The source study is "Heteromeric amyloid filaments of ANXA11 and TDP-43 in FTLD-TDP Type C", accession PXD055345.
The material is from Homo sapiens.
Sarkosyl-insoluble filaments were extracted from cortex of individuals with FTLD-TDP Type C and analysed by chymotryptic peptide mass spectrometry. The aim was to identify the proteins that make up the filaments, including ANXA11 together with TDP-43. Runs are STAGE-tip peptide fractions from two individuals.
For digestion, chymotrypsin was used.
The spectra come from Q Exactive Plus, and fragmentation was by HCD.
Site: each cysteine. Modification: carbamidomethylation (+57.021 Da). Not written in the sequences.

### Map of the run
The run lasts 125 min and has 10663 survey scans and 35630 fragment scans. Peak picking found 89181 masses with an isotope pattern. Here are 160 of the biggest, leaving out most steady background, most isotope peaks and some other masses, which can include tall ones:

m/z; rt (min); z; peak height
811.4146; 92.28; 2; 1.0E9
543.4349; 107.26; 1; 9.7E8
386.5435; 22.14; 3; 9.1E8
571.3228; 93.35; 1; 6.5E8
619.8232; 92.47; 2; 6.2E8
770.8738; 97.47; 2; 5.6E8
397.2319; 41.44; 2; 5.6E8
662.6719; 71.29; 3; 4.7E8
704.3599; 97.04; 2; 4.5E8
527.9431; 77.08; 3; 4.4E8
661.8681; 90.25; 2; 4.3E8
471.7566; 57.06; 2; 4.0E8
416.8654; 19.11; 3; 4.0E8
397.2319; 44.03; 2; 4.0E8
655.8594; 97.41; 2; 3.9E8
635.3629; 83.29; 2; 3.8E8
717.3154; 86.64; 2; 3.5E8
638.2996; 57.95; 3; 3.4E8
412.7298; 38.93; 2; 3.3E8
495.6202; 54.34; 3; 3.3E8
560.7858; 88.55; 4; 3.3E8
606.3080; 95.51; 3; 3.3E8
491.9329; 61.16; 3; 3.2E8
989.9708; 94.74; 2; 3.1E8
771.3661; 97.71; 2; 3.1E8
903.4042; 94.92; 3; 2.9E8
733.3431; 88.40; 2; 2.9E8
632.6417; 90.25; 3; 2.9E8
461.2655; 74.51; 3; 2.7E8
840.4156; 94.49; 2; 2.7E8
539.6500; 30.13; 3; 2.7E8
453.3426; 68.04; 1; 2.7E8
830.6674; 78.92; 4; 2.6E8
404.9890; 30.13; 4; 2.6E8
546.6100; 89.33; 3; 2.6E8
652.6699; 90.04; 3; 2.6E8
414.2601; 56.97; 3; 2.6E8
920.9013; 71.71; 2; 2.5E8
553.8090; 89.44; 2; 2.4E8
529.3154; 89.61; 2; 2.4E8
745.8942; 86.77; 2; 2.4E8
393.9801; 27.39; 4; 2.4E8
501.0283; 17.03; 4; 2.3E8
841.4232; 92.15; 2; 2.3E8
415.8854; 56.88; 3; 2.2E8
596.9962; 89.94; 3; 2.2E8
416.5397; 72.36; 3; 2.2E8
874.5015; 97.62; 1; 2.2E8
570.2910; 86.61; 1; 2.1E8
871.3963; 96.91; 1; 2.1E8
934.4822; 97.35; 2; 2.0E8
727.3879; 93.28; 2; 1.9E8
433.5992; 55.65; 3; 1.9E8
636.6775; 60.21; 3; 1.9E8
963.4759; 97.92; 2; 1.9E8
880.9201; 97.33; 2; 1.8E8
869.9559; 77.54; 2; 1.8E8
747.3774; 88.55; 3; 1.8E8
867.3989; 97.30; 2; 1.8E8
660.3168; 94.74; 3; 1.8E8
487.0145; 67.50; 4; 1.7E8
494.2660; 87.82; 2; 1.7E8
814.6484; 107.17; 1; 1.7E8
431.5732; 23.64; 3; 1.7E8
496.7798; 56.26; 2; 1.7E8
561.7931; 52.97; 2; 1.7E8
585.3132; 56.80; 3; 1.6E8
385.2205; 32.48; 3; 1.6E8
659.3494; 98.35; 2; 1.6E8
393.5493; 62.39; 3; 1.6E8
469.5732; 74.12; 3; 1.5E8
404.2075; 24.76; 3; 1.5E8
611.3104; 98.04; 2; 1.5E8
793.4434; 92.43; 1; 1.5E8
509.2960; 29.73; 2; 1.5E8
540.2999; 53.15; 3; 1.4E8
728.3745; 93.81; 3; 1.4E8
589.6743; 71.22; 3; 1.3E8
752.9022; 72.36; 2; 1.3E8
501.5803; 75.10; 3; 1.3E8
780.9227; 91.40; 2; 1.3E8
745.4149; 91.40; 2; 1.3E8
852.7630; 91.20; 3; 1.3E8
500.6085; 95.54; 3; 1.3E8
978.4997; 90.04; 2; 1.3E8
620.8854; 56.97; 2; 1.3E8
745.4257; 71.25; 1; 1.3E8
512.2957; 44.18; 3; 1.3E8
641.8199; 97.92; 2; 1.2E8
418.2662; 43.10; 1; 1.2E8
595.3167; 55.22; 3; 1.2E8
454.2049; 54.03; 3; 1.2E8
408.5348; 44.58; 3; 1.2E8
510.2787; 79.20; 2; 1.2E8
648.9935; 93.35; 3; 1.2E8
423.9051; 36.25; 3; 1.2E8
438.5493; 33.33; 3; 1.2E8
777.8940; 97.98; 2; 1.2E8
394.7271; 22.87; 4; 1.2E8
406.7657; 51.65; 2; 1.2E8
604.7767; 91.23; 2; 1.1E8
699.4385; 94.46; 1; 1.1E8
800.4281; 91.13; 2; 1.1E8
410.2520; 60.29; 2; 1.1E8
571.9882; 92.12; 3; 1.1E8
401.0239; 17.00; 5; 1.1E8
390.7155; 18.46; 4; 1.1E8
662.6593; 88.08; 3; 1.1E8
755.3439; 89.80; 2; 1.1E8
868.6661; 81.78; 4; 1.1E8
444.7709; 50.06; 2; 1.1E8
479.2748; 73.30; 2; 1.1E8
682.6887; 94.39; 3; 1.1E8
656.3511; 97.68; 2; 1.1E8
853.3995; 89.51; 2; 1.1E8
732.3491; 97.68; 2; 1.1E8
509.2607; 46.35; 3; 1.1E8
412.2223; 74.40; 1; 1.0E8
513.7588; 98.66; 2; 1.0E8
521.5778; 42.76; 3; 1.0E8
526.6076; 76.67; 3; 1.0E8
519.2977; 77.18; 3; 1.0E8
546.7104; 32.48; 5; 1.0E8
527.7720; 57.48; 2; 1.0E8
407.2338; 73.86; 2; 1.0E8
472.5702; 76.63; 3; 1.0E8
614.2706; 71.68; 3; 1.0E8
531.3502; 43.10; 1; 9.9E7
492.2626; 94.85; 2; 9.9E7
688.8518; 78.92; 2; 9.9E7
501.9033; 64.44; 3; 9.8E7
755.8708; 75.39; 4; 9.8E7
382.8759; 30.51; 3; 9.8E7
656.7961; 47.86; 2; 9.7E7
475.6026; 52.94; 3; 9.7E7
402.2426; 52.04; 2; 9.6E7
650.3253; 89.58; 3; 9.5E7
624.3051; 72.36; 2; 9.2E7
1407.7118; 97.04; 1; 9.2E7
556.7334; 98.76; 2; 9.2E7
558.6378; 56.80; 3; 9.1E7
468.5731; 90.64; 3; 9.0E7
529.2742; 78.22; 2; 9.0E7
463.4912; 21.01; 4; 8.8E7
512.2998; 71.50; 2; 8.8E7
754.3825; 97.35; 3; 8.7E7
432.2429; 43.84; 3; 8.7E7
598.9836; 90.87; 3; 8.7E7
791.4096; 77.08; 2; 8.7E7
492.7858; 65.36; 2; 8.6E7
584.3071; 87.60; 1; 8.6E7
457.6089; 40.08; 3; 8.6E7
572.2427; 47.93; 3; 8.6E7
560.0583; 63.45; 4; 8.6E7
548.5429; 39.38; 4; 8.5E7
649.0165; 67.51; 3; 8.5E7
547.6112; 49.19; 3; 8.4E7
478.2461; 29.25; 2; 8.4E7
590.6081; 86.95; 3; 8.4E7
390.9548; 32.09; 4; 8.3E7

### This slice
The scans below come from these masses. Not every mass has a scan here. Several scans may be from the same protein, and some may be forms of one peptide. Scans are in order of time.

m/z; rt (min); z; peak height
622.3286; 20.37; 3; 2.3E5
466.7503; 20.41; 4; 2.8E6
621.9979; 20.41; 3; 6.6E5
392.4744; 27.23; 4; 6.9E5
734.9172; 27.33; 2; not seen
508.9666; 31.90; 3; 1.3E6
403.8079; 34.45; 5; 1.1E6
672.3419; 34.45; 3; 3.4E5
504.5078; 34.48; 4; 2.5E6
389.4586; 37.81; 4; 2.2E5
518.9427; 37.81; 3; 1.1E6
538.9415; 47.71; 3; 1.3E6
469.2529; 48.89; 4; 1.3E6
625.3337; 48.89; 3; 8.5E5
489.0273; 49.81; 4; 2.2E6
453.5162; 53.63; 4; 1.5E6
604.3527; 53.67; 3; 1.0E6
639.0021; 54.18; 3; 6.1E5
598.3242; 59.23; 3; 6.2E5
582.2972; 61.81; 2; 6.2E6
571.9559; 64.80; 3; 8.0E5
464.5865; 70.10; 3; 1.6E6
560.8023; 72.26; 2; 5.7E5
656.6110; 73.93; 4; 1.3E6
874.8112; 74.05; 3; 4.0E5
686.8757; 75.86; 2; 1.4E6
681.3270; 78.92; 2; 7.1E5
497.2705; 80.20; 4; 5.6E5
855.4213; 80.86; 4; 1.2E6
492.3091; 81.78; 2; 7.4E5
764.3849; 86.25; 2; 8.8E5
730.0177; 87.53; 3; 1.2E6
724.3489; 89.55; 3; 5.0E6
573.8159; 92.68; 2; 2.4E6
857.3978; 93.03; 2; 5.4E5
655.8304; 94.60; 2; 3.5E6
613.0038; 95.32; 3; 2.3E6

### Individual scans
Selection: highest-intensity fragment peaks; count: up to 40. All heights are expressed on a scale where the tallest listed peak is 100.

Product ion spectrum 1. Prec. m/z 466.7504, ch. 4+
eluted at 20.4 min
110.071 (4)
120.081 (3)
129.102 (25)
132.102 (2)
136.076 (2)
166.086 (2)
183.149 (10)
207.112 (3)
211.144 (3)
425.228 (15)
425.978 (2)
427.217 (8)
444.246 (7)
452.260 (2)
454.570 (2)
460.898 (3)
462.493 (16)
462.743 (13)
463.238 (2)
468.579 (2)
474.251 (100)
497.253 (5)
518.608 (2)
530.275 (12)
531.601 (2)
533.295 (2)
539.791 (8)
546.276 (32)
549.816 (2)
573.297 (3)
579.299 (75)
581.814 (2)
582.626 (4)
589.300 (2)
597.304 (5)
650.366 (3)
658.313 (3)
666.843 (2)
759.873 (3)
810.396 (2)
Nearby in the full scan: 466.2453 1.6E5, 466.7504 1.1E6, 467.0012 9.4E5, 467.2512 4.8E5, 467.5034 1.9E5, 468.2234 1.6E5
Fragment ions: 120.081 [immonium F] | 166.086 [y1+] | 211.144 [b2-NH3+] | 427.217 [b4-NH3+] | 444.246 [b4+] | 462.493 [precursor-NH3++++] | 462.743 [precursor-NH3++++ iso1] | 474.251 [y12+++] | 539.791 [y9++] | 546.276 [y14+++] | 579.299 [y15+++] | 597.304 [y10++] | 650.366 [y5+] | 666.843 [y11-NH3++] | 759.873 [y13-NH3++] | 810.396 [y14-NH3++]
ID: KVTDARDGQSRTVRQF (0.90)
Protein: Receptor-type tyrosine-protein phosphatase S (PTPRS, Q13332) (or a close relative)

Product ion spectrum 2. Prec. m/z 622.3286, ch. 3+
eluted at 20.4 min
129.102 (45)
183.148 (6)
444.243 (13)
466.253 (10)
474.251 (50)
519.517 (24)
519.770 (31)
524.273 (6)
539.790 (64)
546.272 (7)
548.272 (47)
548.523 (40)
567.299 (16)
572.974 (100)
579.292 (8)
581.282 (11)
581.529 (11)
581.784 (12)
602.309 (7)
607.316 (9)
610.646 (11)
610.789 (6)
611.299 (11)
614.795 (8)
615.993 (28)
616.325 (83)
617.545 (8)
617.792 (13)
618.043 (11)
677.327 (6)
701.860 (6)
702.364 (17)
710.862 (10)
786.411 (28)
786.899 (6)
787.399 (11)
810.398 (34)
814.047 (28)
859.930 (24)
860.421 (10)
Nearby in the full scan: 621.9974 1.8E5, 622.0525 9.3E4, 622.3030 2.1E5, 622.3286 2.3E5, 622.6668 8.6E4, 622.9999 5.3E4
Fragment ions: 444.243 [b4+] | 539.790 [y9++] | 615.993 [precursor-H2O+++] | 616.325 [precursor-NH3+++] | 701.860 [y12-H2O++] | 702.364 [y12-NH3++] | 710.862 [y12++] | 786.411 [b7+] | 810.398 [y14-NH3++] | 859.930 [y15-NH3++]
ID: KVTDARDGQSRTVRQF selected as M+1 (0.60)
Protein: Receptor-type tyrosine-protein phosphatase S (PTPRS, Q13332) (or a close relative), if the peptide is right

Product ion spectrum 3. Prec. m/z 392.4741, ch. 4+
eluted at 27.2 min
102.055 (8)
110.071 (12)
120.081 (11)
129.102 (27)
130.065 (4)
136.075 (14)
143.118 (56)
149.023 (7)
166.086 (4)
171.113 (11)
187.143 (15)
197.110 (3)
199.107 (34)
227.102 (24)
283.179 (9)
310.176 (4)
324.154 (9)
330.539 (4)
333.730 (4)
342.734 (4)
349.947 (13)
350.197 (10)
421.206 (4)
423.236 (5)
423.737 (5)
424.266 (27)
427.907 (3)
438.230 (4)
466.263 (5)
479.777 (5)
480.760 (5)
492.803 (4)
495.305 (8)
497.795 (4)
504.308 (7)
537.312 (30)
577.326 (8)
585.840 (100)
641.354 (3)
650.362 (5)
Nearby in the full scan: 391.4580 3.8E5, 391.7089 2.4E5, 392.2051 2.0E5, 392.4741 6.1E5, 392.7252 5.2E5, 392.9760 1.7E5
Fragment ions: 102.055 [immonium E] | 136.075 [immonium Y] | 143.118 [a2+] | 171.113 [b2+] | 199.107 [internal-PE-CO] | 227.102 [internal-PE] | 283.179 [y6+++] | 310.176 [y2+] | 324.154 [internal-PEP] | 349.947 [y11++++] | 350.197 [y11++++ iso1] | 421.206 [internal-PEPP] | 424.266 [y6++] | 466.263 [y11+++] | 479.777 [y7-H2O++] | 537.312 [y8++] | 577.326 [y9-NH3++] | 585.840 [y9++] | 641.354 [y10-H2O++] | 650.362 [y10++]
ID: GIPEPPEPKRRKY (0.99)
Protein: RNA-binding protein 10 (RBM10, P98175)

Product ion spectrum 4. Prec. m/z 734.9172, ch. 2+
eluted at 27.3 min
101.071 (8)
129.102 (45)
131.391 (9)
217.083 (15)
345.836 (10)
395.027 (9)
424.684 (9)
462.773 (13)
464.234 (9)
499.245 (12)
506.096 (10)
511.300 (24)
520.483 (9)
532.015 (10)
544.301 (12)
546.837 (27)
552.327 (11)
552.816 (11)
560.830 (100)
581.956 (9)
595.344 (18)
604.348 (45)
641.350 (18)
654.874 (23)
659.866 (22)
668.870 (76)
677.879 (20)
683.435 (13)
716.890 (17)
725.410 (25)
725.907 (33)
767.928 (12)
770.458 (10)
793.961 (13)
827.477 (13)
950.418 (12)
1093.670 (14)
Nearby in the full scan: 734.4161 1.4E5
Fragment ions: none made
ID: not identified

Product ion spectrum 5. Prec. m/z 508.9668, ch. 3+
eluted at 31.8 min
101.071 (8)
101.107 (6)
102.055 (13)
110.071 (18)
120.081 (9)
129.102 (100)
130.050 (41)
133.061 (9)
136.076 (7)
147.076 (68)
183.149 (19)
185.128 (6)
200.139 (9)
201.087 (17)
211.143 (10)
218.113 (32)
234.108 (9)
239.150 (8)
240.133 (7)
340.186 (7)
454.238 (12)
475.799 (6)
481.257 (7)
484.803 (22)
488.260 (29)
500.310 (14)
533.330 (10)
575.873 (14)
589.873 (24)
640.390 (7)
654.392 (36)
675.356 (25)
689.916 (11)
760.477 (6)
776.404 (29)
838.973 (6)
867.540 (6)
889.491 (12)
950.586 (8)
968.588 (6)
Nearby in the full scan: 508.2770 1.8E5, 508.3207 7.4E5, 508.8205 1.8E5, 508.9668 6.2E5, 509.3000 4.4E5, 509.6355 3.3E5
Fragment ions: 101.071 [immonium Q] | 101.107 [immonium K] | 102.055 [immonium E] | 130.050 [y1-NH3+] | 147.076 [y1+] | 183.149 [internal-PI-CO] | 201.087 [y2-NH3+] | 211.143 [internal-PI] | 218.113 [y2+] | 340.186 [internal-PIE] | 475.799 [b9-H2O++] | 484.803 [b9++] | 533.330 [b10++] | 589.873 [b11++] | 654.392 [b12++] | 689.916 [b13++] | 950.586 [b9-H2O+]
ID: GRKKQGIVTPIEAQ (0.90)
Protein: RNA-binding protein 10 (RBM10, P98175)

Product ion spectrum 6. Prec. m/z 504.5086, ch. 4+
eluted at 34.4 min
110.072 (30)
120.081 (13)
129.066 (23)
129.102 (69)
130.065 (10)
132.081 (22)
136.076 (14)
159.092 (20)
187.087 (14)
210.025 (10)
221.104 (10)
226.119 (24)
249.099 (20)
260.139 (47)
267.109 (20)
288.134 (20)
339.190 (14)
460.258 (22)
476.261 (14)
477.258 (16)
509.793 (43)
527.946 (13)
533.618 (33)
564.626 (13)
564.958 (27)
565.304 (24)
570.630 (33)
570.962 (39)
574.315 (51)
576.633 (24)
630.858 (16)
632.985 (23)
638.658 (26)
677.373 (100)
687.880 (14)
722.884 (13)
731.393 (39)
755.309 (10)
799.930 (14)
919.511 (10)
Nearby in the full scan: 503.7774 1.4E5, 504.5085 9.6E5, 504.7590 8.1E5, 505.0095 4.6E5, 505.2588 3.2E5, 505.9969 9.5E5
Fragment ions: 110.072 [immonium H] | 136.076 [immonium Y] | 159.092 [immonium W] | 249.099 [internal-EH-H2O] | 260.139 [a2+] | 267.109 [internal-EH] | 288.134 [b2+] | 339.190 [y5++] | 460.258 [y7++] | 509.793 [y8++] | 533.618 [y13+++] | 565.304 [y9-H2O++] | 574.315 [y9++] | 576.633 [y14+++] | 630.858 [y10++] | 638.658 [y15+++] | 677.373 [y5+] | 687.880 [y11++] | 722.884 [y12-NH3++] | 731.393 [y12++] | 755.309 [b6+] | 799.930 [y13++] | 919.511 [y7+]
ID: TWEHSNLEVNKPKNRY (0.99)
Protein: Receptor-type tyrosine-protein phosphatase S (PTPRS, Q13332) (or a close relative)

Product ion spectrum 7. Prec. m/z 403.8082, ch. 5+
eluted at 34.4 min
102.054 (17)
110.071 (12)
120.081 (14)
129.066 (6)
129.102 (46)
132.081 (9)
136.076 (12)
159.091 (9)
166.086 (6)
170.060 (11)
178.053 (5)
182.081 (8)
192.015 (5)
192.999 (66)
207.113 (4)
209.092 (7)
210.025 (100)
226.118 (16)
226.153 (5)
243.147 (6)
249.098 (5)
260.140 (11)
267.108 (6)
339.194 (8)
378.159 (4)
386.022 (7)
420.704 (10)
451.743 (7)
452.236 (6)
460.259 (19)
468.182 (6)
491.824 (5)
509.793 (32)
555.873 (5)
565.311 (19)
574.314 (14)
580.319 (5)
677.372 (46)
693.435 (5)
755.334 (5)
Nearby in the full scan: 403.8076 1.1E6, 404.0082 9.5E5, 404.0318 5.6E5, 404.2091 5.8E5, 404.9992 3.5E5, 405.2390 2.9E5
The same neutral mass as scan 6, in a different charge state and at about the same time. The peaks in common include scan 6's y5+, y5++, y7++, y8++ and y9++.
Fragment ions: 102.054 [immonium E] | 110.071 [immonium H] | 136.076 [immonium Y] | 159.091 [immonium W] | 182.081 [y1+] | 260.140 [a2+] | 339.194 [y5++] | 378.159 [b6++] | 451.743 [y7-NH3++] | 460.259 [y7++] | 468.182 [internal-EHSN] | 509.793 [y8++] | 565.311 [y9-H2O++] | 574.314 [y9++] | 580.319 [y4+] | 677.372 [y5+]
ID: TWEHSNLEVNKPKNRY (0.90)
Protein: Receptor-type tyrosine-protein phosphatase S (PTPRS, Q13332) (or a close relative)

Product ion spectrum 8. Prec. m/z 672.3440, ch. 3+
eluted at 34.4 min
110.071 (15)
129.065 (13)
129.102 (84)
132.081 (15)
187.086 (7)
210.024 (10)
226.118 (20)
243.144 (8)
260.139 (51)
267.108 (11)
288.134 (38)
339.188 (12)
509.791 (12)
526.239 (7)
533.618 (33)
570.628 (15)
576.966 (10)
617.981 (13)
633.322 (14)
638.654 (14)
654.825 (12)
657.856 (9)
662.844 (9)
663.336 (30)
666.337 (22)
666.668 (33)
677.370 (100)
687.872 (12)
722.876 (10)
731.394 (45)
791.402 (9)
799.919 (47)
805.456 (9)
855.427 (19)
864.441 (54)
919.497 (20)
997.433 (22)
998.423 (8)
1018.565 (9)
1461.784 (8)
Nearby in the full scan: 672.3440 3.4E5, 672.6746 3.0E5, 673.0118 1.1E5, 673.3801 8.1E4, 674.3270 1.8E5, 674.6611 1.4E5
Same neutral mass as scan 6, at another charge and at about the same time. The peaks in common include scan 6's y5++, y7+, y8++, y11++, y12++, y13++, y13+++ and y15+++.
Fragment ions: 110.071 [immonium H] | 243.144 [internal-NK] | 260.139 [a2+] | 267.108 [internal-EH] | 288.134 [b2+] | 339.188 [y5++] | 509.791 [y8++] | 533.618 [y13+++] | 638.654 [y15+++] | 666.337 [precursor-H2O+++] | 666.668 [precursor-NH3+++] | 677.370 [y5+] | 687.872 [y11++] | 722.876 [y12-NH3++] | 731.394 [y12++] | 791.402 [y13-NH3++] | 799.919 [y13++] | 805.456 [y6+] | 855.427 [y14-H2O++] | 864.441 [y14++] | 919.497 [y7+] | 997.433 [b8+] | 1018.565 [y8+] | 1461.784 [y12+]
ID: TWEHSNLEVNKPKNRY (0.99)
Protein: Receptor-type tyrosine-protein phosphatase S (PTPRS, Q13332) (or a close relative)

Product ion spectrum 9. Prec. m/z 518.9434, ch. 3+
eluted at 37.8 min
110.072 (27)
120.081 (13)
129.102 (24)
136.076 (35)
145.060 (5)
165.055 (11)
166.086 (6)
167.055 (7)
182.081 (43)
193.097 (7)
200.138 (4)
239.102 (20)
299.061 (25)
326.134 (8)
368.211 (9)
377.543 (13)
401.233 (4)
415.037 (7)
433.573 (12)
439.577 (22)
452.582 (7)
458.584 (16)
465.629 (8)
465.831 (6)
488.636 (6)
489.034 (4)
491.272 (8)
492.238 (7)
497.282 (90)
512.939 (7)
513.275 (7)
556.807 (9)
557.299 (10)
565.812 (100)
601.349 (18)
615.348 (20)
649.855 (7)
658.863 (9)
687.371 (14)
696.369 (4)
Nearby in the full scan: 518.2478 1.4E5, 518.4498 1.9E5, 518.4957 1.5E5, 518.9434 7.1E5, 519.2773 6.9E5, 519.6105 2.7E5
Fragment ions: 110.072 [immonium H] | 136.076 [immonium Y] | 145.060 [internal-SG] | 182.081 [y1+] | 200.138 [a2+] | 239.102 [y2+] | 326.134 [y3+] | 497.282 [b9++] | 512.939 [precursor-H2O+++] | 513.275 [precursor-H2O+++ iso1] | 556.807 [b10-H2O++] | 557.299 [b10-NH3++] | 565.812 [b10++] | 615.348 [b11++] | 649.855 [b12-H2O++] | 658.863 [b12++] | 687.371 [b13++]
ID: NLGRRLPADHVSGY (0.90)
Protein: E3 ubiquitin-protein ligase HECW2 (HECW2, Q9P2P5)

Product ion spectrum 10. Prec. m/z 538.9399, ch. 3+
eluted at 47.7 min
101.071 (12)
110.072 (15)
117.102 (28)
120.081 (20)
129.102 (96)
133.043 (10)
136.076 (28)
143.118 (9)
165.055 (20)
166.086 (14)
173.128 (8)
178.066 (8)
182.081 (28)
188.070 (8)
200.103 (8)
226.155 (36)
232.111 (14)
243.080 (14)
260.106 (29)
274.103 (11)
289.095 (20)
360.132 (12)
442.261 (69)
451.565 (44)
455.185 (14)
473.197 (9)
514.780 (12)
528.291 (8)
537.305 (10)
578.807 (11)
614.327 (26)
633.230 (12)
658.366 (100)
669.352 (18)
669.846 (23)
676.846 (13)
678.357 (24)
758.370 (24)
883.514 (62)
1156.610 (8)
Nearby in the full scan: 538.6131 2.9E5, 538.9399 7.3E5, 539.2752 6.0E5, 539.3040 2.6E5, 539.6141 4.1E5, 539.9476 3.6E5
Fragment ions: 101.071 [immonium Q] | 133.043 [immonium C(cam)] | 200.103 [internal-QA] | 226.155 [internal-PK] | 232.111 [a2+] | 260.106 [b2+] | 274.103 [internal-TGD] | 289.095 [internal-CQ] | 360.132 [internal-CQA] | 442.261 [y7++] | 578.807 [y10++] | 614.327 [y11++] | 658.366 [y5+] | 669.352 [y12-H2O++] | 669.846 [y12-NH3++] | 678.357 [y12++] | 758.370 [y13++] | 883.514 [y7+] | 1156.610 [y10+]
ID: VCQATGDPKPRVTW (0.99)
Protein: Receptor-type tyrosine-protein phosphatase S (PTPRS, Q13332)

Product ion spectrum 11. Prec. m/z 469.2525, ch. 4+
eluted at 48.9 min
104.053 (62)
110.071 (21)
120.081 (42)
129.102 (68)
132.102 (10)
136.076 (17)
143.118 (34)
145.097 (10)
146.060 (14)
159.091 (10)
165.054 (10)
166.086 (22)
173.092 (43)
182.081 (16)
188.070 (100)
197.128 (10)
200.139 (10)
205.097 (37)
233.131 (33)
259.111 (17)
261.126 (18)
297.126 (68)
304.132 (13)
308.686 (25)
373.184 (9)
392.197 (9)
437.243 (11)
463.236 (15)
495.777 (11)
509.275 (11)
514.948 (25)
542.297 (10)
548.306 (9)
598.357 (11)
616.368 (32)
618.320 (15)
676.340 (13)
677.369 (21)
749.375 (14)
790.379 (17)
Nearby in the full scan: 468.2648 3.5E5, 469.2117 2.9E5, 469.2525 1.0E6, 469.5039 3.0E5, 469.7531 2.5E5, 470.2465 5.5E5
Fragment ions: 159.091 [immonium W] | 166.086 [b3++] | 205.097 [y1+]
ID: DSKNRGVTGTQKGQIVW (0.60)
Protein: E3 ubiquitin-protein ligase HECW2 (HECW2, Q9P2P5), if the peptide is right

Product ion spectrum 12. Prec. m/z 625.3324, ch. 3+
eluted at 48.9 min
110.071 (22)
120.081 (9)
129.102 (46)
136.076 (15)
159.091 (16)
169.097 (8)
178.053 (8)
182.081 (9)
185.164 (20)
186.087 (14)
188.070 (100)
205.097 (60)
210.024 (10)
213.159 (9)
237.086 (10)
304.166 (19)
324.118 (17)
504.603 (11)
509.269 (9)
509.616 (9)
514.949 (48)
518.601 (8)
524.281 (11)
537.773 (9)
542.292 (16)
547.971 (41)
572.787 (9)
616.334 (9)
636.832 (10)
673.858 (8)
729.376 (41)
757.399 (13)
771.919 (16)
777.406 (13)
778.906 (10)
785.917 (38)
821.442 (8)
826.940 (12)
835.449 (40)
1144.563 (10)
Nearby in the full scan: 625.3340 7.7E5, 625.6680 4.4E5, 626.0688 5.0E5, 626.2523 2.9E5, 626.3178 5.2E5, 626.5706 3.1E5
Fragment ions: 159.091 [immonium W] | 205.097 [y1+] | 304.166 [y2+] | 572.787 [b11++] | 636.832 [b12++] | 729.376 [b14++] | 757.399 [b7+] | 777.406 [b15-NH3++] | 785.917 [b15++] | 826.940 [b16-NH3++] | 835.449 [b16++] | 1144.563 [b11+]
ID: DSKNRGVTGTQKGQIVW (0.90)
Protein: E3 ubiquitin-protein ligase HECW2 (HECW2, Q9P2P5)

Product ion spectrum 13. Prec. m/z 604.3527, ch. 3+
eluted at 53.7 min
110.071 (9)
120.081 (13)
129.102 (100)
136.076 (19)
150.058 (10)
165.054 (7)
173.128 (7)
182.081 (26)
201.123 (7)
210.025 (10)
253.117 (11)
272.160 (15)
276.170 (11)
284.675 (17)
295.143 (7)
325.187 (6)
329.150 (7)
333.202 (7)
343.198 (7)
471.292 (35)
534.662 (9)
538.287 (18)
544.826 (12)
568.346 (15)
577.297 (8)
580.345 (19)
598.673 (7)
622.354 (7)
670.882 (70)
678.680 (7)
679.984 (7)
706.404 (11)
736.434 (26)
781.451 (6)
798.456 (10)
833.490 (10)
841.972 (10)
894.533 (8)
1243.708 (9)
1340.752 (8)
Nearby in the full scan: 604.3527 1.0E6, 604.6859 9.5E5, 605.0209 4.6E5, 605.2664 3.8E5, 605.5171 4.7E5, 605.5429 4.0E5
Fragment ions: 136.076 [immonium Y] | 173.128 [internal-SL-CO] | 182.081 [y1+] | 201.123 [internal-SL] | 253.117 [y2+] | 272.160 [internal-SLA] | 284.675 [b6++] | 325.187 [internal-PQV] | 333.202 [b7++] | 343.198 [internal-SLAA] | 471.292 [b5+] | 544.826 [b11-H2O++] | 568.346 [b6+] | 577.297 [y5+] | 598.673 [precursor-NH3+++] | 622.354 [y11++] | 670.882 [y12++] | 706.404 [y13++] | 736.434 [b8+] | 798.456 [y15++] | 833.490 [y7+] | 841.972 [y16++] | 1243.708 [y11+] | 1340.752 [y12+]
ID: KSLAAPPALEKKPQVAY (0.99)
Protein: Pleckstrin homology domain-containing family A member 2 (PLEKHA2, Q9HB19)

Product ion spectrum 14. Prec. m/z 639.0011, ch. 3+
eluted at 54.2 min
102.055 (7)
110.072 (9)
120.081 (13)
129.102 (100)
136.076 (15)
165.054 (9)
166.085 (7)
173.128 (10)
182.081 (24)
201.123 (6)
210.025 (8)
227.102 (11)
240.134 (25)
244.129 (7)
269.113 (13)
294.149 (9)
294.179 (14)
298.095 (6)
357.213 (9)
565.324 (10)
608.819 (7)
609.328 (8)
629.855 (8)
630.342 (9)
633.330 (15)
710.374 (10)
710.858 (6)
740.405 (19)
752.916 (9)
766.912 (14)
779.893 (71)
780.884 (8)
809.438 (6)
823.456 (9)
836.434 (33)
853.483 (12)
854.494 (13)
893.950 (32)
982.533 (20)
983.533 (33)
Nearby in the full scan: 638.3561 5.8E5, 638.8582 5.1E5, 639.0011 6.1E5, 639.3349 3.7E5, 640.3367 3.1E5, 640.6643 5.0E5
Fragment ions: 102.055 [immonium E] | 120.081 [immonium F] | 166.085 [y1+] | 227.102 [b2-NH3+] | 244.129 [b2+] | 357.213 [b3+] | 608.819 [y10++] | 609.328 [y5+] | 633.330 [precursor-NH3+++] | 779.893 [y13++] | 836.434 [y14++] | 893.950 [y15++]
ID: KDLPMNPRPQESRTVF (0.90)
Protein: Serine/threonine-protein kinase MRCK alpha (CDC42BPA, Q5VT25)

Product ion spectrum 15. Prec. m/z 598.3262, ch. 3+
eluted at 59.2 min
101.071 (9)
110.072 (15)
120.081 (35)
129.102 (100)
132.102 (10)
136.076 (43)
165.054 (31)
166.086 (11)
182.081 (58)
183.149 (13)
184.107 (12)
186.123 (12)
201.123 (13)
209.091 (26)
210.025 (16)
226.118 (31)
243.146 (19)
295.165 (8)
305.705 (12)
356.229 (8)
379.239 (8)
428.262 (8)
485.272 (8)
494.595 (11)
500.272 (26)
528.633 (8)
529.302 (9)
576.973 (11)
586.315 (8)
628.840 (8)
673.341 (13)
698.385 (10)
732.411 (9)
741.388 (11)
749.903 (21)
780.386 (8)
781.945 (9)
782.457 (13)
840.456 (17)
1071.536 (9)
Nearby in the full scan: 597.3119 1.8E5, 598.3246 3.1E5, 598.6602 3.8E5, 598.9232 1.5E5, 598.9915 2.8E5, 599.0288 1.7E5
Fragment ions: 101.071 [immonium Q] | 120.081 [immonium F] | 136.076 [immonium Y] | 182.081 [y1+] | 226.118 [b2-NH3+] | 243.146 [b2+] | 295.165 [y2+] | 428.262 [b4+] | 485.272 [internal-KQDI] | 741.388 [b13-NH3++] | 749.903 [b13++] | 780.386 [y6+]
ID: NKGKPIFEVNKQDIY (0.90)
Protein: SCY1-like protein 2 (SCYL2, Q6P3W7)

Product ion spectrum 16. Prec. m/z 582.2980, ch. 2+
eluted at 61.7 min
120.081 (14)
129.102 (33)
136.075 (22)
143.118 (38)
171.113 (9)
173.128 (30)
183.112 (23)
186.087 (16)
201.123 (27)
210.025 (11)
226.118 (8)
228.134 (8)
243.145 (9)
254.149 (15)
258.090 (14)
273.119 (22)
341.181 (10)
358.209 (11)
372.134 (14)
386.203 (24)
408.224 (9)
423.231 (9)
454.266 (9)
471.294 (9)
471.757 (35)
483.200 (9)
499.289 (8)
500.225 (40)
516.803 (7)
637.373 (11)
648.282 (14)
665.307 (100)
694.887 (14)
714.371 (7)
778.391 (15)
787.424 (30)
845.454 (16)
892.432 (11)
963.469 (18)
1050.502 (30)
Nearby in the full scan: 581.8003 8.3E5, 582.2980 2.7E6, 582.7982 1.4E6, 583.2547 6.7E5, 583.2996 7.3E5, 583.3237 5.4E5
Fragment ions: 120.081 [immonium F] | 173.128 [a2+] | 183.112 [b2-H2O+] | 186.087 [internal-AN] | 201.123 [b2+] | 228.134 [internal-NL] | 243.145 [internal-NK] | 254.149 [b3-H2O+] | 258.090 [internal-PC] | 273.119 [internal-SAN] | 358.209 [a4+] | 372.134 [internal-PCN] | 386.203 [b4+] | 408.224 [y3+] | 471.294 [a5+] | 499.289 [b5+] | 500.225 [internal-PCNK] | 648.282 [y5-NH3+] | 665.307 [y5+] | 778.391 [y6+] | 892.432 [y7+] | 963.469 [y8+] | 1050.502 [y9+]
ID: ISANLPCNKF (0.99)
Protein: Receptor-type tyrosine-protein phosphatase S (PTPRS, Q13332) (or a close relative)

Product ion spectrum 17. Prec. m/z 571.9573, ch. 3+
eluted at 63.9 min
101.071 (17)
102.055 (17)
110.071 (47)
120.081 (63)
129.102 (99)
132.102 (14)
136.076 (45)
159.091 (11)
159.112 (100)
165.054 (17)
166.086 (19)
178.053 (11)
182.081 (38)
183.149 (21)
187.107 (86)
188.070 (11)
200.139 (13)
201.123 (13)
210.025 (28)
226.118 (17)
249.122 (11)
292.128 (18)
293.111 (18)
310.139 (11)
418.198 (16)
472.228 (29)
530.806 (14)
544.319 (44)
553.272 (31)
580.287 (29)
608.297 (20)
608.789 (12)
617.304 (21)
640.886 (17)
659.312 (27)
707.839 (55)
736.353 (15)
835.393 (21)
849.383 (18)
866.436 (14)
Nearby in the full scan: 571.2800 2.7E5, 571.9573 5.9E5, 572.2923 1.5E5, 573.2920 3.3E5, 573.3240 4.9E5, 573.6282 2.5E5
Fragment ions: 101.071 [immonium Q] | 110.071 [immonium H] | 120.081 [immonium F] | 136.076 [immonium Y] | 159.112 [a2+] | 182.081 [y1+] | 187.107 [b2+] | 249.122 [internal-TF] | 292.128 [y2-H2O+] | 293.111 [y2-NH3+] | 310.139 [y2+] | 418.198 [y7++] | 472.228 [y12+++] | 580.287 [internal-PPTFH] | 659.312 [y11++] | 707.839 [y12++] | 835.393 [y7+]
ID: SVLPPTFHPGDQKQY (0.90)
Protein: Receptor-type tyrosine-protein phosphatase S (PTPRS, Q13332)

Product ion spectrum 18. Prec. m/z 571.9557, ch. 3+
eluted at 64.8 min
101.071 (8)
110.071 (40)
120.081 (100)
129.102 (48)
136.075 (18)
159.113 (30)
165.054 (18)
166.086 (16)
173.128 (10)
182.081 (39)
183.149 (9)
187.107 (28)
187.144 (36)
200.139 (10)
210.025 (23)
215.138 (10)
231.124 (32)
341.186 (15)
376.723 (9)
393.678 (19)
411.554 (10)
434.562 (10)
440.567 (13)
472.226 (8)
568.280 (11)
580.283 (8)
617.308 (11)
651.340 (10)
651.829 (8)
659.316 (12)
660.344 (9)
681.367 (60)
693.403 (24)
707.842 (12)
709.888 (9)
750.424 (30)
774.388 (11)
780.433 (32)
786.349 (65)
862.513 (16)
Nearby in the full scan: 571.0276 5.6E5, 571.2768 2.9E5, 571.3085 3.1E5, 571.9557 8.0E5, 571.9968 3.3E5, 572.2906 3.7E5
The same precursor as scan 17. The peaks in common include scan 17's b2+, y1+, y11++ and y12++.
Fragment ions: 101.071 [immonium Q] | 110.071 [immonium H] | 120.081 [immonium F] | 136.075 [immonium Y] | 159.113 [a2+] | 182.081 [y1+] | 187.107 [b2+] | 659.316 [y11++] | 707.842 [y12++]
ID: SVLPPTFHPGDQKQY (0.90)
Protein: Receptor-type tyrosine-protein phosphatase S (PTPRS, Q13332)

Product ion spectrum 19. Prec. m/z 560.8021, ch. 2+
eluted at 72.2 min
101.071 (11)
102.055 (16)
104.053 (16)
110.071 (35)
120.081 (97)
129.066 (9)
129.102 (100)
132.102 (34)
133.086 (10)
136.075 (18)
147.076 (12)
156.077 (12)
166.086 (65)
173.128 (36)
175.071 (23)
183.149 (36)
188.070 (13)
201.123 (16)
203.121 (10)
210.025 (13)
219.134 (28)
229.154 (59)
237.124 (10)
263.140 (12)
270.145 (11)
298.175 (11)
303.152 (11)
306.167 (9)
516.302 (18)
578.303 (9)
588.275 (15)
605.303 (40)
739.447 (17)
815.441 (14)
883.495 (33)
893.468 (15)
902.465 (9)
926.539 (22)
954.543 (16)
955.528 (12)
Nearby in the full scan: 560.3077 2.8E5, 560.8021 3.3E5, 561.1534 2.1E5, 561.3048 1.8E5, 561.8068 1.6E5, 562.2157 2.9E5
Fragment ions: 101.071 [immonium Q] | 120.081 [immonium F] | 132.102 [y1+] | 201.123 [y2-H2O+] | 219.134 [y2+] | 298.175 [internal-PIS] | 303.152 [b5++] | 306.167 [y3+] | 516.302 [y5+] | 588.275 [b5-NH3+] | 605.303 [b5+] | 815.441 [b7+] | 902.465 [b8+]
ID: KNSFQPISSL (0.90)
Protein: RNA-binding protein 10 (RBM10, P98175)

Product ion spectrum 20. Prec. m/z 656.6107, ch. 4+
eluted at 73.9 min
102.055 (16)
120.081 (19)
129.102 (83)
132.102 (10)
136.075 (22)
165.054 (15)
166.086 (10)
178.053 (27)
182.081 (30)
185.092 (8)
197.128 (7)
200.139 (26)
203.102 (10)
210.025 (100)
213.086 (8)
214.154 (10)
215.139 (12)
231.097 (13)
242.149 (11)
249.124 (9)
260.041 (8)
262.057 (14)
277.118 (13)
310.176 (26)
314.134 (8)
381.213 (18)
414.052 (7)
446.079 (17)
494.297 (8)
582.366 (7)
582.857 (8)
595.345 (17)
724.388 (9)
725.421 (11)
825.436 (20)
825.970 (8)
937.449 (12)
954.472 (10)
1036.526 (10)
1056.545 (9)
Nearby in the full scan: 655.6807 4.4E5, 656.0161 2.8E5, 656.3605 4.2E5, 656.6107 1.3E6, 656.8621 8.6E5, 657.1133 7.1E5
Fragment ions: 102.055 [immonium E] | 136.075 [immonium Y] | 182.081 [y1+] | 214.154 [a2+] | 242.149 [b2+] | 310.176 [y2+] | 381.213 [y3+] | 494.297 [y4+] | 582.366 [b11-H2O++] | 582.857 [b11-NH3++] | 595.345 [y5+] | 724.388 [y6+] | 725.421 [b14-NH3++] | 825.436 [y7+] | 825.970 [b16-H2O++] | 937.449 [y8-NH3+] | 954.472 [y8+]
ID: QLIKKEITGIGPSTTTETETIAKY selected as M+1 (0.90)
Protein: Vacuolar protein sorting-associated protein 26A (VPS26A, O75436)

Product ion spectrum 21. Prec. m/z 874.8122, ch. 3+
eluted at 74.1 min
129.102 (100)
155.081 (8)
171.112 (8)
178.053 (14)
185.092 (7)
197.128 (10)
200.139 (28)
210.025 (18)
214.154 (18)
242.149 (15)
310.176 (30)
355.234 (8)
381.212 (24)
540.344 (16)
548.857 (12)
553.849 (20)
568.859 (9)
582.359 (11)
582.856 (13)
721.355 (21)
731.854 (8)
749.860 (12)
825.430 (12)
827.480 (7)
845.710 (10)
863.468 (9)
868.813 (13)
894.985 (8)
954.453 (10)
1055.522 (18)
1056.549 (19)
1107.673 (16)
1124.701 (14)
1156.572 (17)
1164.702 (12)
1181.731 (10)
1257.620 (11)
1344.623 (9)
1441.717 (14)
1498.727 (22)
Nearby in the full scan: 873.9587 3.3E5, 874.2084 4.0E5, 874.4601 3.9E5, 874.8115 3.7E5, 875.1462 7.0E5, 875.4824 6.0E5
Fragment ions: 155.081 [internal-GP] | 171.112 [internal-GI] | 185.092 [internal-PS] | 200.139 [internal-AK] | 214.154 [a2+] | 242.149 [b2+] | 310.176 [y2+] | 355.234 [b3+] | 381.212 [y3+] | 553.849 [b10-H2O++] | 582.359 [b11-H2O++] | 582.856 [b11-NH3++] | 721.355 [y13++] | 749.860 [y14++] | 825.430 [y7+] | 868.813 [precursor-H2O+++] | 1055.522 [y9+] | 1056.549 [b20-NH3++] | 1107.673 [b10-NH3+] | 1124.701 [b10+] | 1156.572 [y10+] | 1164.702 [b11-NH3+] | 1181.731 [b11+] | 1257.620 [y11+] | 1441.717 [y13+] | 1498.727 [y14+]
ID: QLIKKEITGIGPSTTTETETIAKY (0.90)
Protein: Vacuolar protein sorting-associated protein 26A (VPS26A, O75436)

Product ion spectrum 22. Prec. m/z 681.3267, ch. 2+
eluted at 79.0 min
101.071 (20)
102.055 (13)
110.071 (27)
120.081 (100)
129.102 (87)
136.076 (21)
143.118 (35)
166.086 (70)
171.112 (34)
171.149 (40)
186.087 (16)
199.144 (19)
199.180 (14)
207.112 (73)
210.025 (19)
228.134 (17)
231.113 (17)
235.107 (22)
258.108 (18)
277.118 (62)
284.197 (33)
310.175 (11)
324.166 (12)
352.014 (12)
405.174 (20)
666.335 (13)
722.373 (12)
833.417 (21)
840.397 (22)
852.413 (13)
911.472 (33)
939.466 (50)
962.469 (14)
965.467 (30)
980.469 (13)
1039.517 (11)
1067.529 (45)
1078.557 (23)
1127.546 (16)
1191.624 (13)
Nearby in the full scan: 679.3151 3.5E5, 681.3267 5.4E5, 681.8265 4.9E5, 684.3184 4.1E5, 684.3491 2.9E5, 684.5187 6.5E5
Fragment ions: 101.071 [immonium Q] | 102.055 [immonium E] | 120.081 [immonium F] | 166.086 [y1+] | 207.112 [a2+] | 228.134 [internal-VQ] | 235.107 [b2+] | 258.108 [internal-QE] | 277.118 [y2-H2O+] | 405.174 [y3-H2O+] | 666.335 [b5+] | 840.397 [b7+] | 852.413 [y7+] | 911.472 [a8+] | 939.466 [b8+] | 962.469 [y8-H2O+] | 980.469 [y8+] | 1067.529 [b9+] | 1127.546 [y9+]
ID: SFFQRSSVQEF (0.99)
Protein: Synaptobrevin homolog YKT6 (YKT6, O15498)

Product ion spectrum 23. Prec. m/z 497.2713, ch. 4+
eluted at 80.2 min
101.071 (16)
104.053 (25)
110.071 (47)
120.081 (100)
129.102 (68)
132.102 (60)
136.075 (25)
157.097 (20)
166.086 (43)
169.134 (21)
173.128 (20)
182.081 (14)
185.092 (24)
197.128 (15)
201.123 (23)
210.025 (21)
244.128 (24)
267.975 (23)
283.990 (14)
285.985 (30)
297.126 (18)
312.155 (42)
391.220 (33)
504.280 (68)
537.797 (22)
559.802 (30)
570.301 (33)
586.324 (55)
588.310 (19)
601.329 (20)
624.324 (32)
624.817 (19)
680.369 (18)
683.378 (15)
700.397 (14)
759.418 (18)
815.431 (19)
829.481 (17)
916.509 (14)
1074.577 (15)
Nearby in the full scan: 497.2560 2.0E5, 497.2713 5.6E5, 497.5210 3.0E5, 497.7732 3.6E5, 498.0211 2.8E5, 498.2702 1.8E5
Fragment ions: 101.071 [immonium Q] | 120.081 [immonium F] | 132.102 [y1+] | 157.097 [internal-PS-CO] | 169.134 [internal-PV-CO] | 185.092 [internal-PS] | 197.128 [internal-PV] | 244.128 [b2+] | 312.155 [internal-PVD] | 391.220 [y11+++] | 504.280 [b4+] | 537.797 [y10++] | 570.301 [b11-H2O++] | 586.324 [y11++] | 601.329 [b5+] | 683.378 [b6-NH3+] | 700.397 [b6+] | 815.431 [b7+] | 829.481 [y7+] | 916.509 [y8+] | 1074.577 [y10+]
ID: KDFLPVDPSASN(deam)GRIKQL (0.55) or KDFLPVDPSASNGRIKQ(deam)L (0.30)
Same sequence; the site is what is uncertain.
Protein: Receptor-type tyrosine-protein phosphatase S (PTPRS, Q13332)

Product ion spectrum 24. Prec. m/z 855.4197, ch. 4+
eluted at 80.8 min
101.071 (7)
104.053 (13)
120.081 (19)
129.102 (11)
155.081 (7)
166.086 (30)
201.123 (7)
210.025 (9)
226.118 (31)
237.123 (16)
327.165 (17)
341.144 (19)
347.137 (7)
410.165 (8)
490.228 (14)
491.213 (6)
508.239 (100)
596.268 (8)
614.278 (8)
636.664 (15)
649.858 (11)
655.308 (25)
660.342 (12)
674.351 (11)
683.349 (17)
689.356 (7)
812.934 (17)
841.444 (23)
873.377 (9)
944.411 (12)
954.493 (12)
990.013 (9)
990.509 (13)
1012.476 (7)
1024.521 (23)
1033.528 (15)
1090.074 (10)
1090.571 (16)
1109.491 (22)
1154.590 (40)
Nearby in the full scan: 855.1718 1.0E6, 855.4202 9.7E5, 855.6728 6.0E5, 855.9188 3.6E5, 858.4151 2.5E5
Fragment ions: 101.071 [immonium Q] | 104.053 [immonium M] | 120.081 [immonium F] | 155.081 [internal-GP] | 166.086 [y1+] | 201.123 [internal-SL] | 226.118 [internal-AGP] | 237.123 [y2+] | 327.165 [internal-PTGA] | 341.144 [internal-PGAD] | 347.137 [internal-SMQ] | 636.664 [b21+++] | 649.858 [b14++] | 660.342 [b22+++] | 689.356 [b23+++] | 812.934 [b18++] | 841.444 [b19++] | 954.493 [b21++] | 990.013 [b22++] | 990.509 [b22++ iso1] | 1024.521 [b23-H2O++] | 1033.528 [b23++] | 1090.074 [b24++] | 1090.571 [b24++ iso1] | 1109.491 [y11+] | 1154.590 [b25++]
ID: KGTKGPGITGTKGDPTGAGPEASLEPGADSVSMQAF selected as M+2 (0.90)
Protein: RNA-binding protein 10 (RBM10, P98175)

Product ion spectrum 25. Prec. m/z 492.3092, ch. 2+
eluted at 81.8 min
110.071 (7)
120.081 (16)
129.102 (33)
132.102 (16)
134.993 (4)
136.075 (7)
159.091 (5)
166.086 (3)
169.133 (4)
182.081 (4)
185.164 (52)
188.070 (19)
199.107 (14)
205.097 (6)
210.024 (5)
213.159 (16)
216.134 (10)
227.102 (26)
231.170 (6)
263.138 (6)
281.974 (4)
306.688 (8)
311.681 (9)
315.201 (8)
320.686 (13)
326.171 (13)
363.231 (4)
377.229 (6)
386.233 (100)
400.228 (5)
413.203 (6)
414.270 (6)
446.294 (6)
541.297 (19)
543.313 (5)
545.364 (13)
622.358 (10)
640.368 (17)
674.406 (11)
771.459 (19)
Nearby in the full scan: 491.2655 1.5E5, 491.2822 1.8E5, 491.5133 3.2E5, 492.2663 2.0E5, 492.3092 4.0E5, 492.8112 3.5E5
Fragment ions: 132.102 [y1+] | 185.164 [a2+] | 199.107 [internal-PE-CO] | 213.159 [b2+] | 216.134 [internal-SK] | 227.102 [internal-PE] | 231.170 [y2+] | 315.201 [internal-VSK] | 326.171 [internal-PEV] | 377.229 [b7++] | 386.233 [y7++] | 413.203 [internal-PEVS] | 414.270 [internal-VSKV] | 446.294 [y4+] | 541.297 [internal-PEVSK] | 545.364 [y5+] | 640.368 [internal-PEVSKV] | 674.406 [y6+] | 771.459 [y7+]
ID: VLPEVSKVL (0.98)
Protein: Translation initiation factor eIF2B subunit delta (EIF2B4, Q9UI10)

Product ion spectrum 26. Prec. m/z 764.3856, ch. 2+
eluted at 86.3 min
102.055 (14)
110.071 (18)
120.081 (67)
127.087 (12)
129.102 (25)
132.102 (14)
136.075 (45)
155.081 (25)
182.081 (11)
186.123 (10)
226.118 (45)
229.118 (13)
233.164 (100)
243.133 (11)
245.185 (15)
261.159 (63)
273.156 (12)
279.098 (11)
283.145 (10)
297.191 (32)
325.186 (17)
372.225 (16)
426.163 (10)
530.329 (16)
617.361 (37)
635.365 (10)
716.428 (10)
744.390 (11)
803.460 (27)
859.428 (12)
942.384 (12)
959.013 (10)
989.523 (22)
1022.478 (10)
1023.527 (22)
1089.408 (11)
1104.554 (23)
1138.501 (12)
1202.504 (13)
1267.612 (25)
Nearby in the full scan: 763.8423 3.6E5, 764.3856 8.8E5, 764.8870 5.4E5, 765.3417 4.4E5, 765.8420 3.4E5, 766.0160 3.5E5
Fragment ions: 102.055 [immonium E] | 120.081 [immonium F] | 132.102 [y1+] | 136.075 [immonium Y] | 186.123 [internal-GK] | 229.118 [y2-NH3+] | 233.164 [a2+] | 261.159 [b2+] | 273.156 [internal-SGK] | 279.098 [internal-YD] | 372.225 [internal-VSGK] | 426.163 [internal-FYD] | 530.329 [y5+] | 617.361 [y6+] | 716.428 [y7+] | 803.460 [y8+] | 989.523 [y10+] | 1104.554 [y11+] | 1267.612 [y12+]
ID: LFYDGESVSGKVNL (0.99)
Protein: Vacuolar protein sorting-associated protein 26A (VPS26A, O75436)

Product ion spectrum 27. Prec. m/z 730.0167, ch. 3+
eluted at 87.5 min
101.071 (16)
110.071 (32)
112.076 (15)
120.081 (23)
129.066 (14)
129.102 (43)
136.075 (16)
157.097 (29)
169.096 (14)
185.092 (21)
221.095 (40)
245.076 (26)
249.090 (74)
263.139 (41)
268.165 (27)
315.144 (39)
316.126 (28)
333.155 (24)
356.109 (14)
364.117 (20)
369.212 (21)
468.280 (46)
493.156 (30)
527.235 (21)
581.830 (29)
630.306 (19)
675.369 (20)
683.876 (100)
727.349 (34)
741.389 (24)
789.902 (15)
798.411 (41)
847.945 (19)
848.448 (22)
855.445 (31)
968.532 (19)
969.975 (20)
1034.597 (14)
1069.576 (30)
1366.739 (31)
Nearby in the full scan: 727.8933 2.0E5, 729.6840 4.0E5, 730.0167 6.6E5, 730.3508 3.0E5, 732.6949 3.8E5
Fragment ions: 101.071 [immonium Q] | 110.071 [immonium H] | 185.092 [b2-CH4SO+] | 221.095 [a2+] | 245.076 [internal-DE] | 249.090 [b2+] | 315.144 [y2-H2O+] | 316.126 [y2-NH3+] | 333.155 [y2+] | 364.117 [b3+] | 493.156 [b4+] | 527.235 [y4+] | 675.369 [y12-NH3++] | 683.876 [y12++] | 727.349 [y6+] | 741.389 [y13++] | 789.902 [y14-NH3++] | 798.411 [y14++] | 847.945 [y15++] | 848.448 [y15++ iso1] | 855.445 [y7+] | 968.532 [y8+] | 969.975 [y17++] | 1069.576 [y9+] | 1366.739 [y12+]
ID: M(ox)TDEVNDPSLTIKSIGHQW selected as M+1 (0.99)
Protein: Cytochrome c oxidase subunit 2 (MT-CO2, P00403)

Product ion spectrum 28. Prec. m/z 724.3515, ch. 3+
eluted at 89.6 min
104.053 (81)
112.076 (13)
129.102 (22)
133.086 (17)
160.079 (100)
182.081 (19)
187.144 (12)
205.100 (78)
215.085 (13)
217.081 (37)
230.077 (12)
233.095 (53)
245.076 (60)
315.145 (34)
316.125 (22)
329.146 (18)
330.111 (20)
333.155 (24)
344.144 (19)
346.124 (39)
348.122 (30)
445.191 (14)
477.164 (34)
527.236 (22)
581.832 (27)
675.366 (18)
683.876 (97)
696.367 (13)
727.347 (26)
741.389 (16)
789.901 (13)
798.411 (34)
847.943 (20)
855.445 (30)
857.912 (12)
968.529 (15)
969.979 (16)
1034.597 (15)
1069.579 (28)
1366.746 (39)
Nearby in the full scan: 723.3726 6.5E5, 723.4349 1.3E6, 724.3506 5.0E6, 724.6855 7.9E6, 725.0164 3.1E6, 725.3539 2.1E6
Fragment ions: 104.053 [immonium M] | 215.085 [b2-H2O+] | 217.081 [internal-TD] | 230.077 [internal-ND] | 233.095 [b2+] | 245.076 [internal-DE] | 315.145 [y2-H2O+] | 316.125 [y2-NH3+] | 329.146 [internal-VND] | 330.111 [b3-H2O+] | 333.155 [y2+] | 344.144 [internal-DEV] | 346.124 [internal-TDE] | 348.122 [b3+] | 445.191 [internal-TDEV] | 477.164 [b4+] | 527.236 [y4+] | 675.366 [y12-NH3++] | 683.876 [y12++] | 727.347 [y6+] | 741.389 [y13++] | 789.901 [y14-NH3++] | 798.411 [y14++] | 847.943 [y15++] | 855.445 [y7+] | 968.529 [y8+] | 969.979 [y17++] | 1069.579 [y9+] | 1366.746 [y12+]
ID: MTDEVNDPSLTIKSIGHQW (0.99)
Protein: Cytochrome c oxidase subunit 2 (MT-CO2, P00403)

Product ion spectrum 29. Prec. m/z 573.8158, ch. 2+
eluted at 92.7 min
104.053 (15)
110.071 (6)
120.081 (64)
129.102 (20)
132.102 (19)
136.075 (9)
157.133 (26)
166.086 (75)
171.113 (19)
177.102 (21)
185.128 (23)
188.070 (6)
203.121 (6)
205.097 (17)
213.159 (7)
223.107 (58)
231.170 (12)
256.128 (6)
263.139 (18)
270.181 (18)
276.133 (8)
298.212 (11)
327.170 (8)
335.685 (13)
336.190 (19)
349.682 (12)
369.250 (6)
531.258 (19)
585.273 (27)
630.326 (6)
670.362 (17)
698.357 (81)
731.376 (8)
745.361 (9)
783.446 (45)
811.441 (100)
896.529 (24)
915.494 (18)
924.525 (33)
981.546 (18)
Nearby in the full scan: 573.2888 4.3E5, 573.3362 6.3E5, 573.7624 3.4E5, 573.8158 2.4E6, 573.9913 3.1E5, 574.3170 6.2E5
Fragment ions: 120.081 [immonium F] | 166.086 [y1+] | 171.113 [internal-LG] | 205.097 [y2-H2O+] | 223.107 [y2+] | 336.190 [y3+] | 349.682 [b6++] | 585.273 [b5+] | 670.362 [a6+] | 698.357 [b6+] | 783.446 [a7+] | 811.441 [b7+] | 896.529 [a8+] | 924.525 [b8+] | 981.546 [b9+]
ID: RQGENLILGF (0.95)
Protein: Tax1-binding protein 3 (TAX1BP3, O14907)

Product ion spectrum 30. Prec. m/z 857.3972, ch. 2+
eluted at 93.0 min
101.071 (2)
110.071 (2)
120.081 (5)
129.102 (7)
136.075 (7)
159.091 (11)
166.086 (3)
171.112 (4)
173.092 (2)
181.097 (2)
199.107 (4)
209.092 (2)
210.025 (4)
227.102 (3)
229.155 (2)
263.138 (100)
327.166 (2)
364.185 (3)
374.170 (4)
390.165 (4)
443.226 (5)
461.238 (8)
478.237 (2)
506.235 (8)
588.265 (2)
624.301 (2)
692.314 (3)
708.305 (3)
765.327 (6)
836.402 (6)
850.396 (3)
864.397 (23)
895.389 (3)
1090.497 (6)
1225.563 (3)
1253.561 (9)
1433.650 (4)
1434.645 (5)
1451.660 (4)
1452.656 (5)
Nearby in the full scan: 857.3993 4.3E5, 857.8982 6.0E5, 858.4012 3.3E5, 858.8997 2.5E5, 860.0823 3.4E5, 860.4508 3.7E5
Fragment ions: 110.071 [immonium H] | 120.081 [immonium F] | 136.075 [immonium Y] | 159.091 [immonium W] | 166.086 [y1+] | 171.112 [internal-PT-CO] | 173.092 [b2+] | 181.097 [internal-PT-H2O] | 199.107 [internal-PT] | 209.092 [internal-PE-H2O] | 227.102 [internal-PE] | 263.138 [y2+] | 364.185 [y3+] | 390.165 [internal-PEY] | 443.226 [y4-H2O+] | 461.238 [y4+] | 506.235 [internal-PDHGV] | 588.265 [internal-PEYPT] | 624.301 [y5+] | 708.305 [b6+] | 765.327 [b7+] | 836.402 [a8+] | 850.396 [y7+] | 864.397 [b8+] | 1090.497 [b10+] | 1225.563 [a11+] | 1253.561 [b11+] | 1433.650 [b13-H2O+] | 1434.645 [b13-H2O+ iso1] | 1451.660 [b13+] | 1452.656 [b13+ iso1]
ID: TAWPDHGVPEYPTPF (0.99)
Protein: Receptor-type tyrosine-protein phosphatase S (PTPRS, Q13332)

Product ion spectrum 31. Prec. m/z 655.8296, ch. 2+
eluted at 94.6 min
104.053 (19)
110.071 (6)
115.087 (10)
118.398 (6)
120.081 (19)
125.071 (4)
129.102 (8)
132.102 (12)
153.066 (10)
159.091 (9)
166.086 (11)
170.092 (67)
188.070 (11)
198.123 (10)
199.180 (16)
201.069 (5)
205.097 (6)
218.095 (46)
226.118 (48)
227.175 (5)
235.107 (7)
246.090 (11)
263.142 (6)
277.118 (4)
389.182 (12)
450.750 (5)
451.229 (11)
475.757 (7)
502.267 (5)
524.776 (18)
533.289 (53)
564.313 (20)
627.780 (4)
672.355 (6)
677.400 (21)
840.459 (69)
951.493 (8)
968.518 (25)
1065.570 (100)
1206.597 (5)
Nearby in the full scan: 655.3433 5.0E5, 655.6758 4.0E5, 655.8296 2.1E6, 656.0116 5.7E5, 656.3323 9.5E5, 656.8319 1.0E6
Fragment ions: 104.053 [immonium M] | 120.081 [immonium F] | 166.086 [y1+] | 198.123 [internal-PQ-CO] | 199.180 [internal-IL-CO] | 218.095 [a2+] | 226.118 [internal-PQ] | 227.175 [internal-IL] | 246.090 [b2+] | 277.118 [y2-H2O+] | 389.182 [internal-PQY] | 451.229 [y3+] | 475.757 [y7-H2O++] | 502.267 [internal-PQYI] | 524.776 [y8-NH3++] | 533.289 [y8++] | 564.313 [y4+] | 677.400 [y5+] | 840.459 [y6+] | 951.493 [y7-NH3+] | 968.518 [y7+] | 1065.570 [y8+]
ID: NMPQYILREF (0.99)
Protein: Receptor-type tyrosine-protein phosphatase S (PTPRS, Q13332) (or a close relative)

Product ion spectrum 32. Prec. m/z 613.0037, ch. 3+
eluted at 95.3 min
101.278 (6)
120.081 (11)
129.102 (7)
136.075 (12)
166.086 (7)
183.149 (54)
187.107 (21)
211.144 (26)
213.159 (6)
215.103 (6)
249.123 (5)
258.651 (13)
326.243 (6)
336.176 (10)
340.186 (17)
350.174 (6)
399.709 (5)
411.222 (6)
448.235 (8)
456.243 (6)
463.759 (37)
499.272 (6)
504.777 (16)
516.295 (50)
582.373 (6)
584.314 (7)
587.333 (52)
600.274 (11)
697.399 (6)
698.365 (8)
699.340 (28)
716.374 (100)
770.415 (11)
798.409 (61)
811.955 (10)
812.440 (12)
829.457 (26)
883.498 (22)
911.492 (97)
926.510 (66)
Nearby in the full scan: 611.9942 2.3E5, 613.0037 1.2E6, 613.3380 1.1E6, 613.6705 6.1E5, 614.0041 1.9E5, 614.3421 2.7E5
Fragment ions: 183.149 [internal-LP-CO] | 187.107 [a2+] | 211.144 [internal-LP] | 213.159 [internal-VL] | 215.103 [b2+] | 258.651 [y4++] | 340.186 [internal-PIE] | 350.174 [b6++] | 399.709 [b7++] | 411.222 [internal-PIEA] | 463.759 [y8++] | 499.272 [y4-NH3+] | 504.777 [b9++] | 516.295 [y4+] | 587.333 [y5+] | 600.274 [b5+] | 698.365 [y6-H2O+] | 699.340 [b6+] | 716.374 [y6+] | 770.415 [a7+] | 798.409 [b7+] | 811.955 [y14++] | 829.457 [y7+] | 883.498 [a8+] | 911.492 [b8+] | 926.510 [y8+]
ID: DVDNRVVLPIEAPIRM (0.99)
Protein: Cytochrome c oxidase subunit 2 (MT-CO2, P00403)

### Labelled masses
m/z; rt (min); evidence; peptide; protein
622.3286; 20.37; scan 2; KVTDARDGQSRTVRQF selected as M+1 (uncertain); PTPRS (or a close relative), if the peptide is right
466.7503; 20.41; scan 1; KVTDARDGQSRTVRQF; PTPRS (or a close relative)
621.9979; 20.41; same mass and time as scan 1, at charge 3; KVTDARDGQSRTVRQF; PTPRS (or a close relative)
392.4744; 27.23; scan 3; GIPEPPEPKRRKY; RBM10
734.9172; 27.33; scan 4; unknown; -
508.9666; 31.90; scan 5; GRKKQGIVTPIEAQ; RBM10
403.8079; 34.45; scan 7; TWEHSNLEVNKPKNRY; PTPRS (or a close relative)
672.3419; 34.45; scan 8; TWEHSNLEVNKPKNRY; PTPRS (or a close relative)
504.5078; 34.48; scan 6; TWEHSNLEVNKPKNRY; PTPRS (or a close relative)
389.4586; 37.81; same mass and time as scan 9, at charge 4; NLGRRLPADHVSGY; HECW2
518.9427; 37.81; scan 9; NLGRRLPADHVSGY; HECW2
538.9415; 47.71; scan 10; VCQATGDPKPRVTW; PTPRS
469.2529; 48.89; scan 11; DSKNRGVTGTQKGQIVW (uncertain); HECW2, if the peptide is right
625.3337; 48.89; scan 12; DSKNRGVTGTQKGQIVW; HECW2
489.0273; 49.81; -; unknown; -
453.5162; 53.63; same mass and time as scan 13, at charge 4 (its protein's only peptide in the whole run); KSLAAPPALEKKPQVAY; PLEKHA2 (rests on one peptide)
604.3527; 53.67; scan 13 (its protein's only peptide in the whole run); KSLAAPPALEKKPQVAY; PLEKHA2 (rests on one peptide)
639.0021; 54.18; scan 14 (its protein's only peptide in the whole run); KDLPMNPRPQESRTVF; CDC42BPA (rests on one peptide)
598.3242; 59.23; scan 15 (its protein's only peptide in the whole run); NKGKPIFEVNKQDIY; SCYL2 (rests on one peptide)
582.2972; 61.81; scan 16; ISANLPCNKF; PTPRS (or a close relative)
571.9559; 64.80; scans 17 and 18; SVLPPTFHPGDQKQY; PTPRS
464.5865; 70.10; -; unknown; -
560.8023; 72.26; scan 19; KNSFQPISSL; RBM10
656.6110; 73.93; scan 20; QLIKKEITGIGPSTTTETETIAKY selected as M+1; VPS26A
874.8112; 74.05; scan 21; QLIKKEITGIGPSTTTETETIAKY; VPS26A
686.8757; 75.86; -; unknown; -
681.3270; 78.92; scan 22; SFFQRSSVQEF; YKT6
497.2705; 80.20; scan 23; KDFLPVDPSASN(deam)GRIKQL (site uncertain); PTPRS
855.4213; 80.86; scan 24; KGTKGPGITGTKGDPTGAGPEASLEPGADSVSMQAF selected as M+2; RBM10
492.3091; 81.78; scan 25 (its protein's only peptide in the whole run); VLPEVSKVL; EIF2B4 (rests on one peptide)
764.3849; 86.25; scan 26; LFYDGESVSGKVNL; VPS26A
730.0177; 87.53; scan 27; M(ox)TDEVNDPSLTIKSIGHQW selected as M+1; MT-CO2
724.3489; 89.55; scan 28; MTDEVNDPSLTIKSIGHQW; MT-CO2
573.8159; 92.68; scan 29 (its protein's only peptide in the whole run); RQGENLILGF; TAX1BP3 (rests on one peptide)
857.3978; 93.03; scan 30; TAWPDHGVPEYPTPF; PTPRS
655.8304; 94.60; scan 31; NMPQYILREF; PTPRS (or a close relative)
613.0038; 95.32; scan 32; DVDNRVVLPIEAPIRM; MT-CO2

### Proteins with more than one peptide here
- Scans 1, 6, 7, 8, 10, 16, 17, 18, 23, 30 and 31: 8 peptides of Receptor-type tyrosine-protein phosphatase S (PTPRS, Q13332). These scans cover residues 53-66, 170-187, 1214-1228, 1407-1422, 1553-1567, 1698-1707 and 1814-1839 of its 1948 residues. 4 of the peptides could also come from a close relative. Scan 2 may belong here too.
- Scans 3, 5, 19 and 24: 4 peptides of RNA-binding protein 10 (RBM10, P98175). These scans cover residues 461-496, 670-679, 826-838 and 878-891 of its 930 residues.
- Scans 9 and 12: 2 peptides of E3 ubiquitin-protein ligase HECW2 (HECW2, Q9P2P5). These scans cover residues 107-123 and 302-315 of its 1572 residues. Scan 11 may belong here too.
- Scans 20, 21 and 26: 2 peptides of Vacuolar protein sorting-associated protein 26A (VPS26A, O75436). These scans cover residues 41-54 and 210-233 of its 327 residues.
- Scans 27, 28 and 32: 2 peptides of Cytochrome c oxidase subunit 2 (MT-CO2, P00403). These scans cover residues 86-104 and 137-152 of its 227 residues.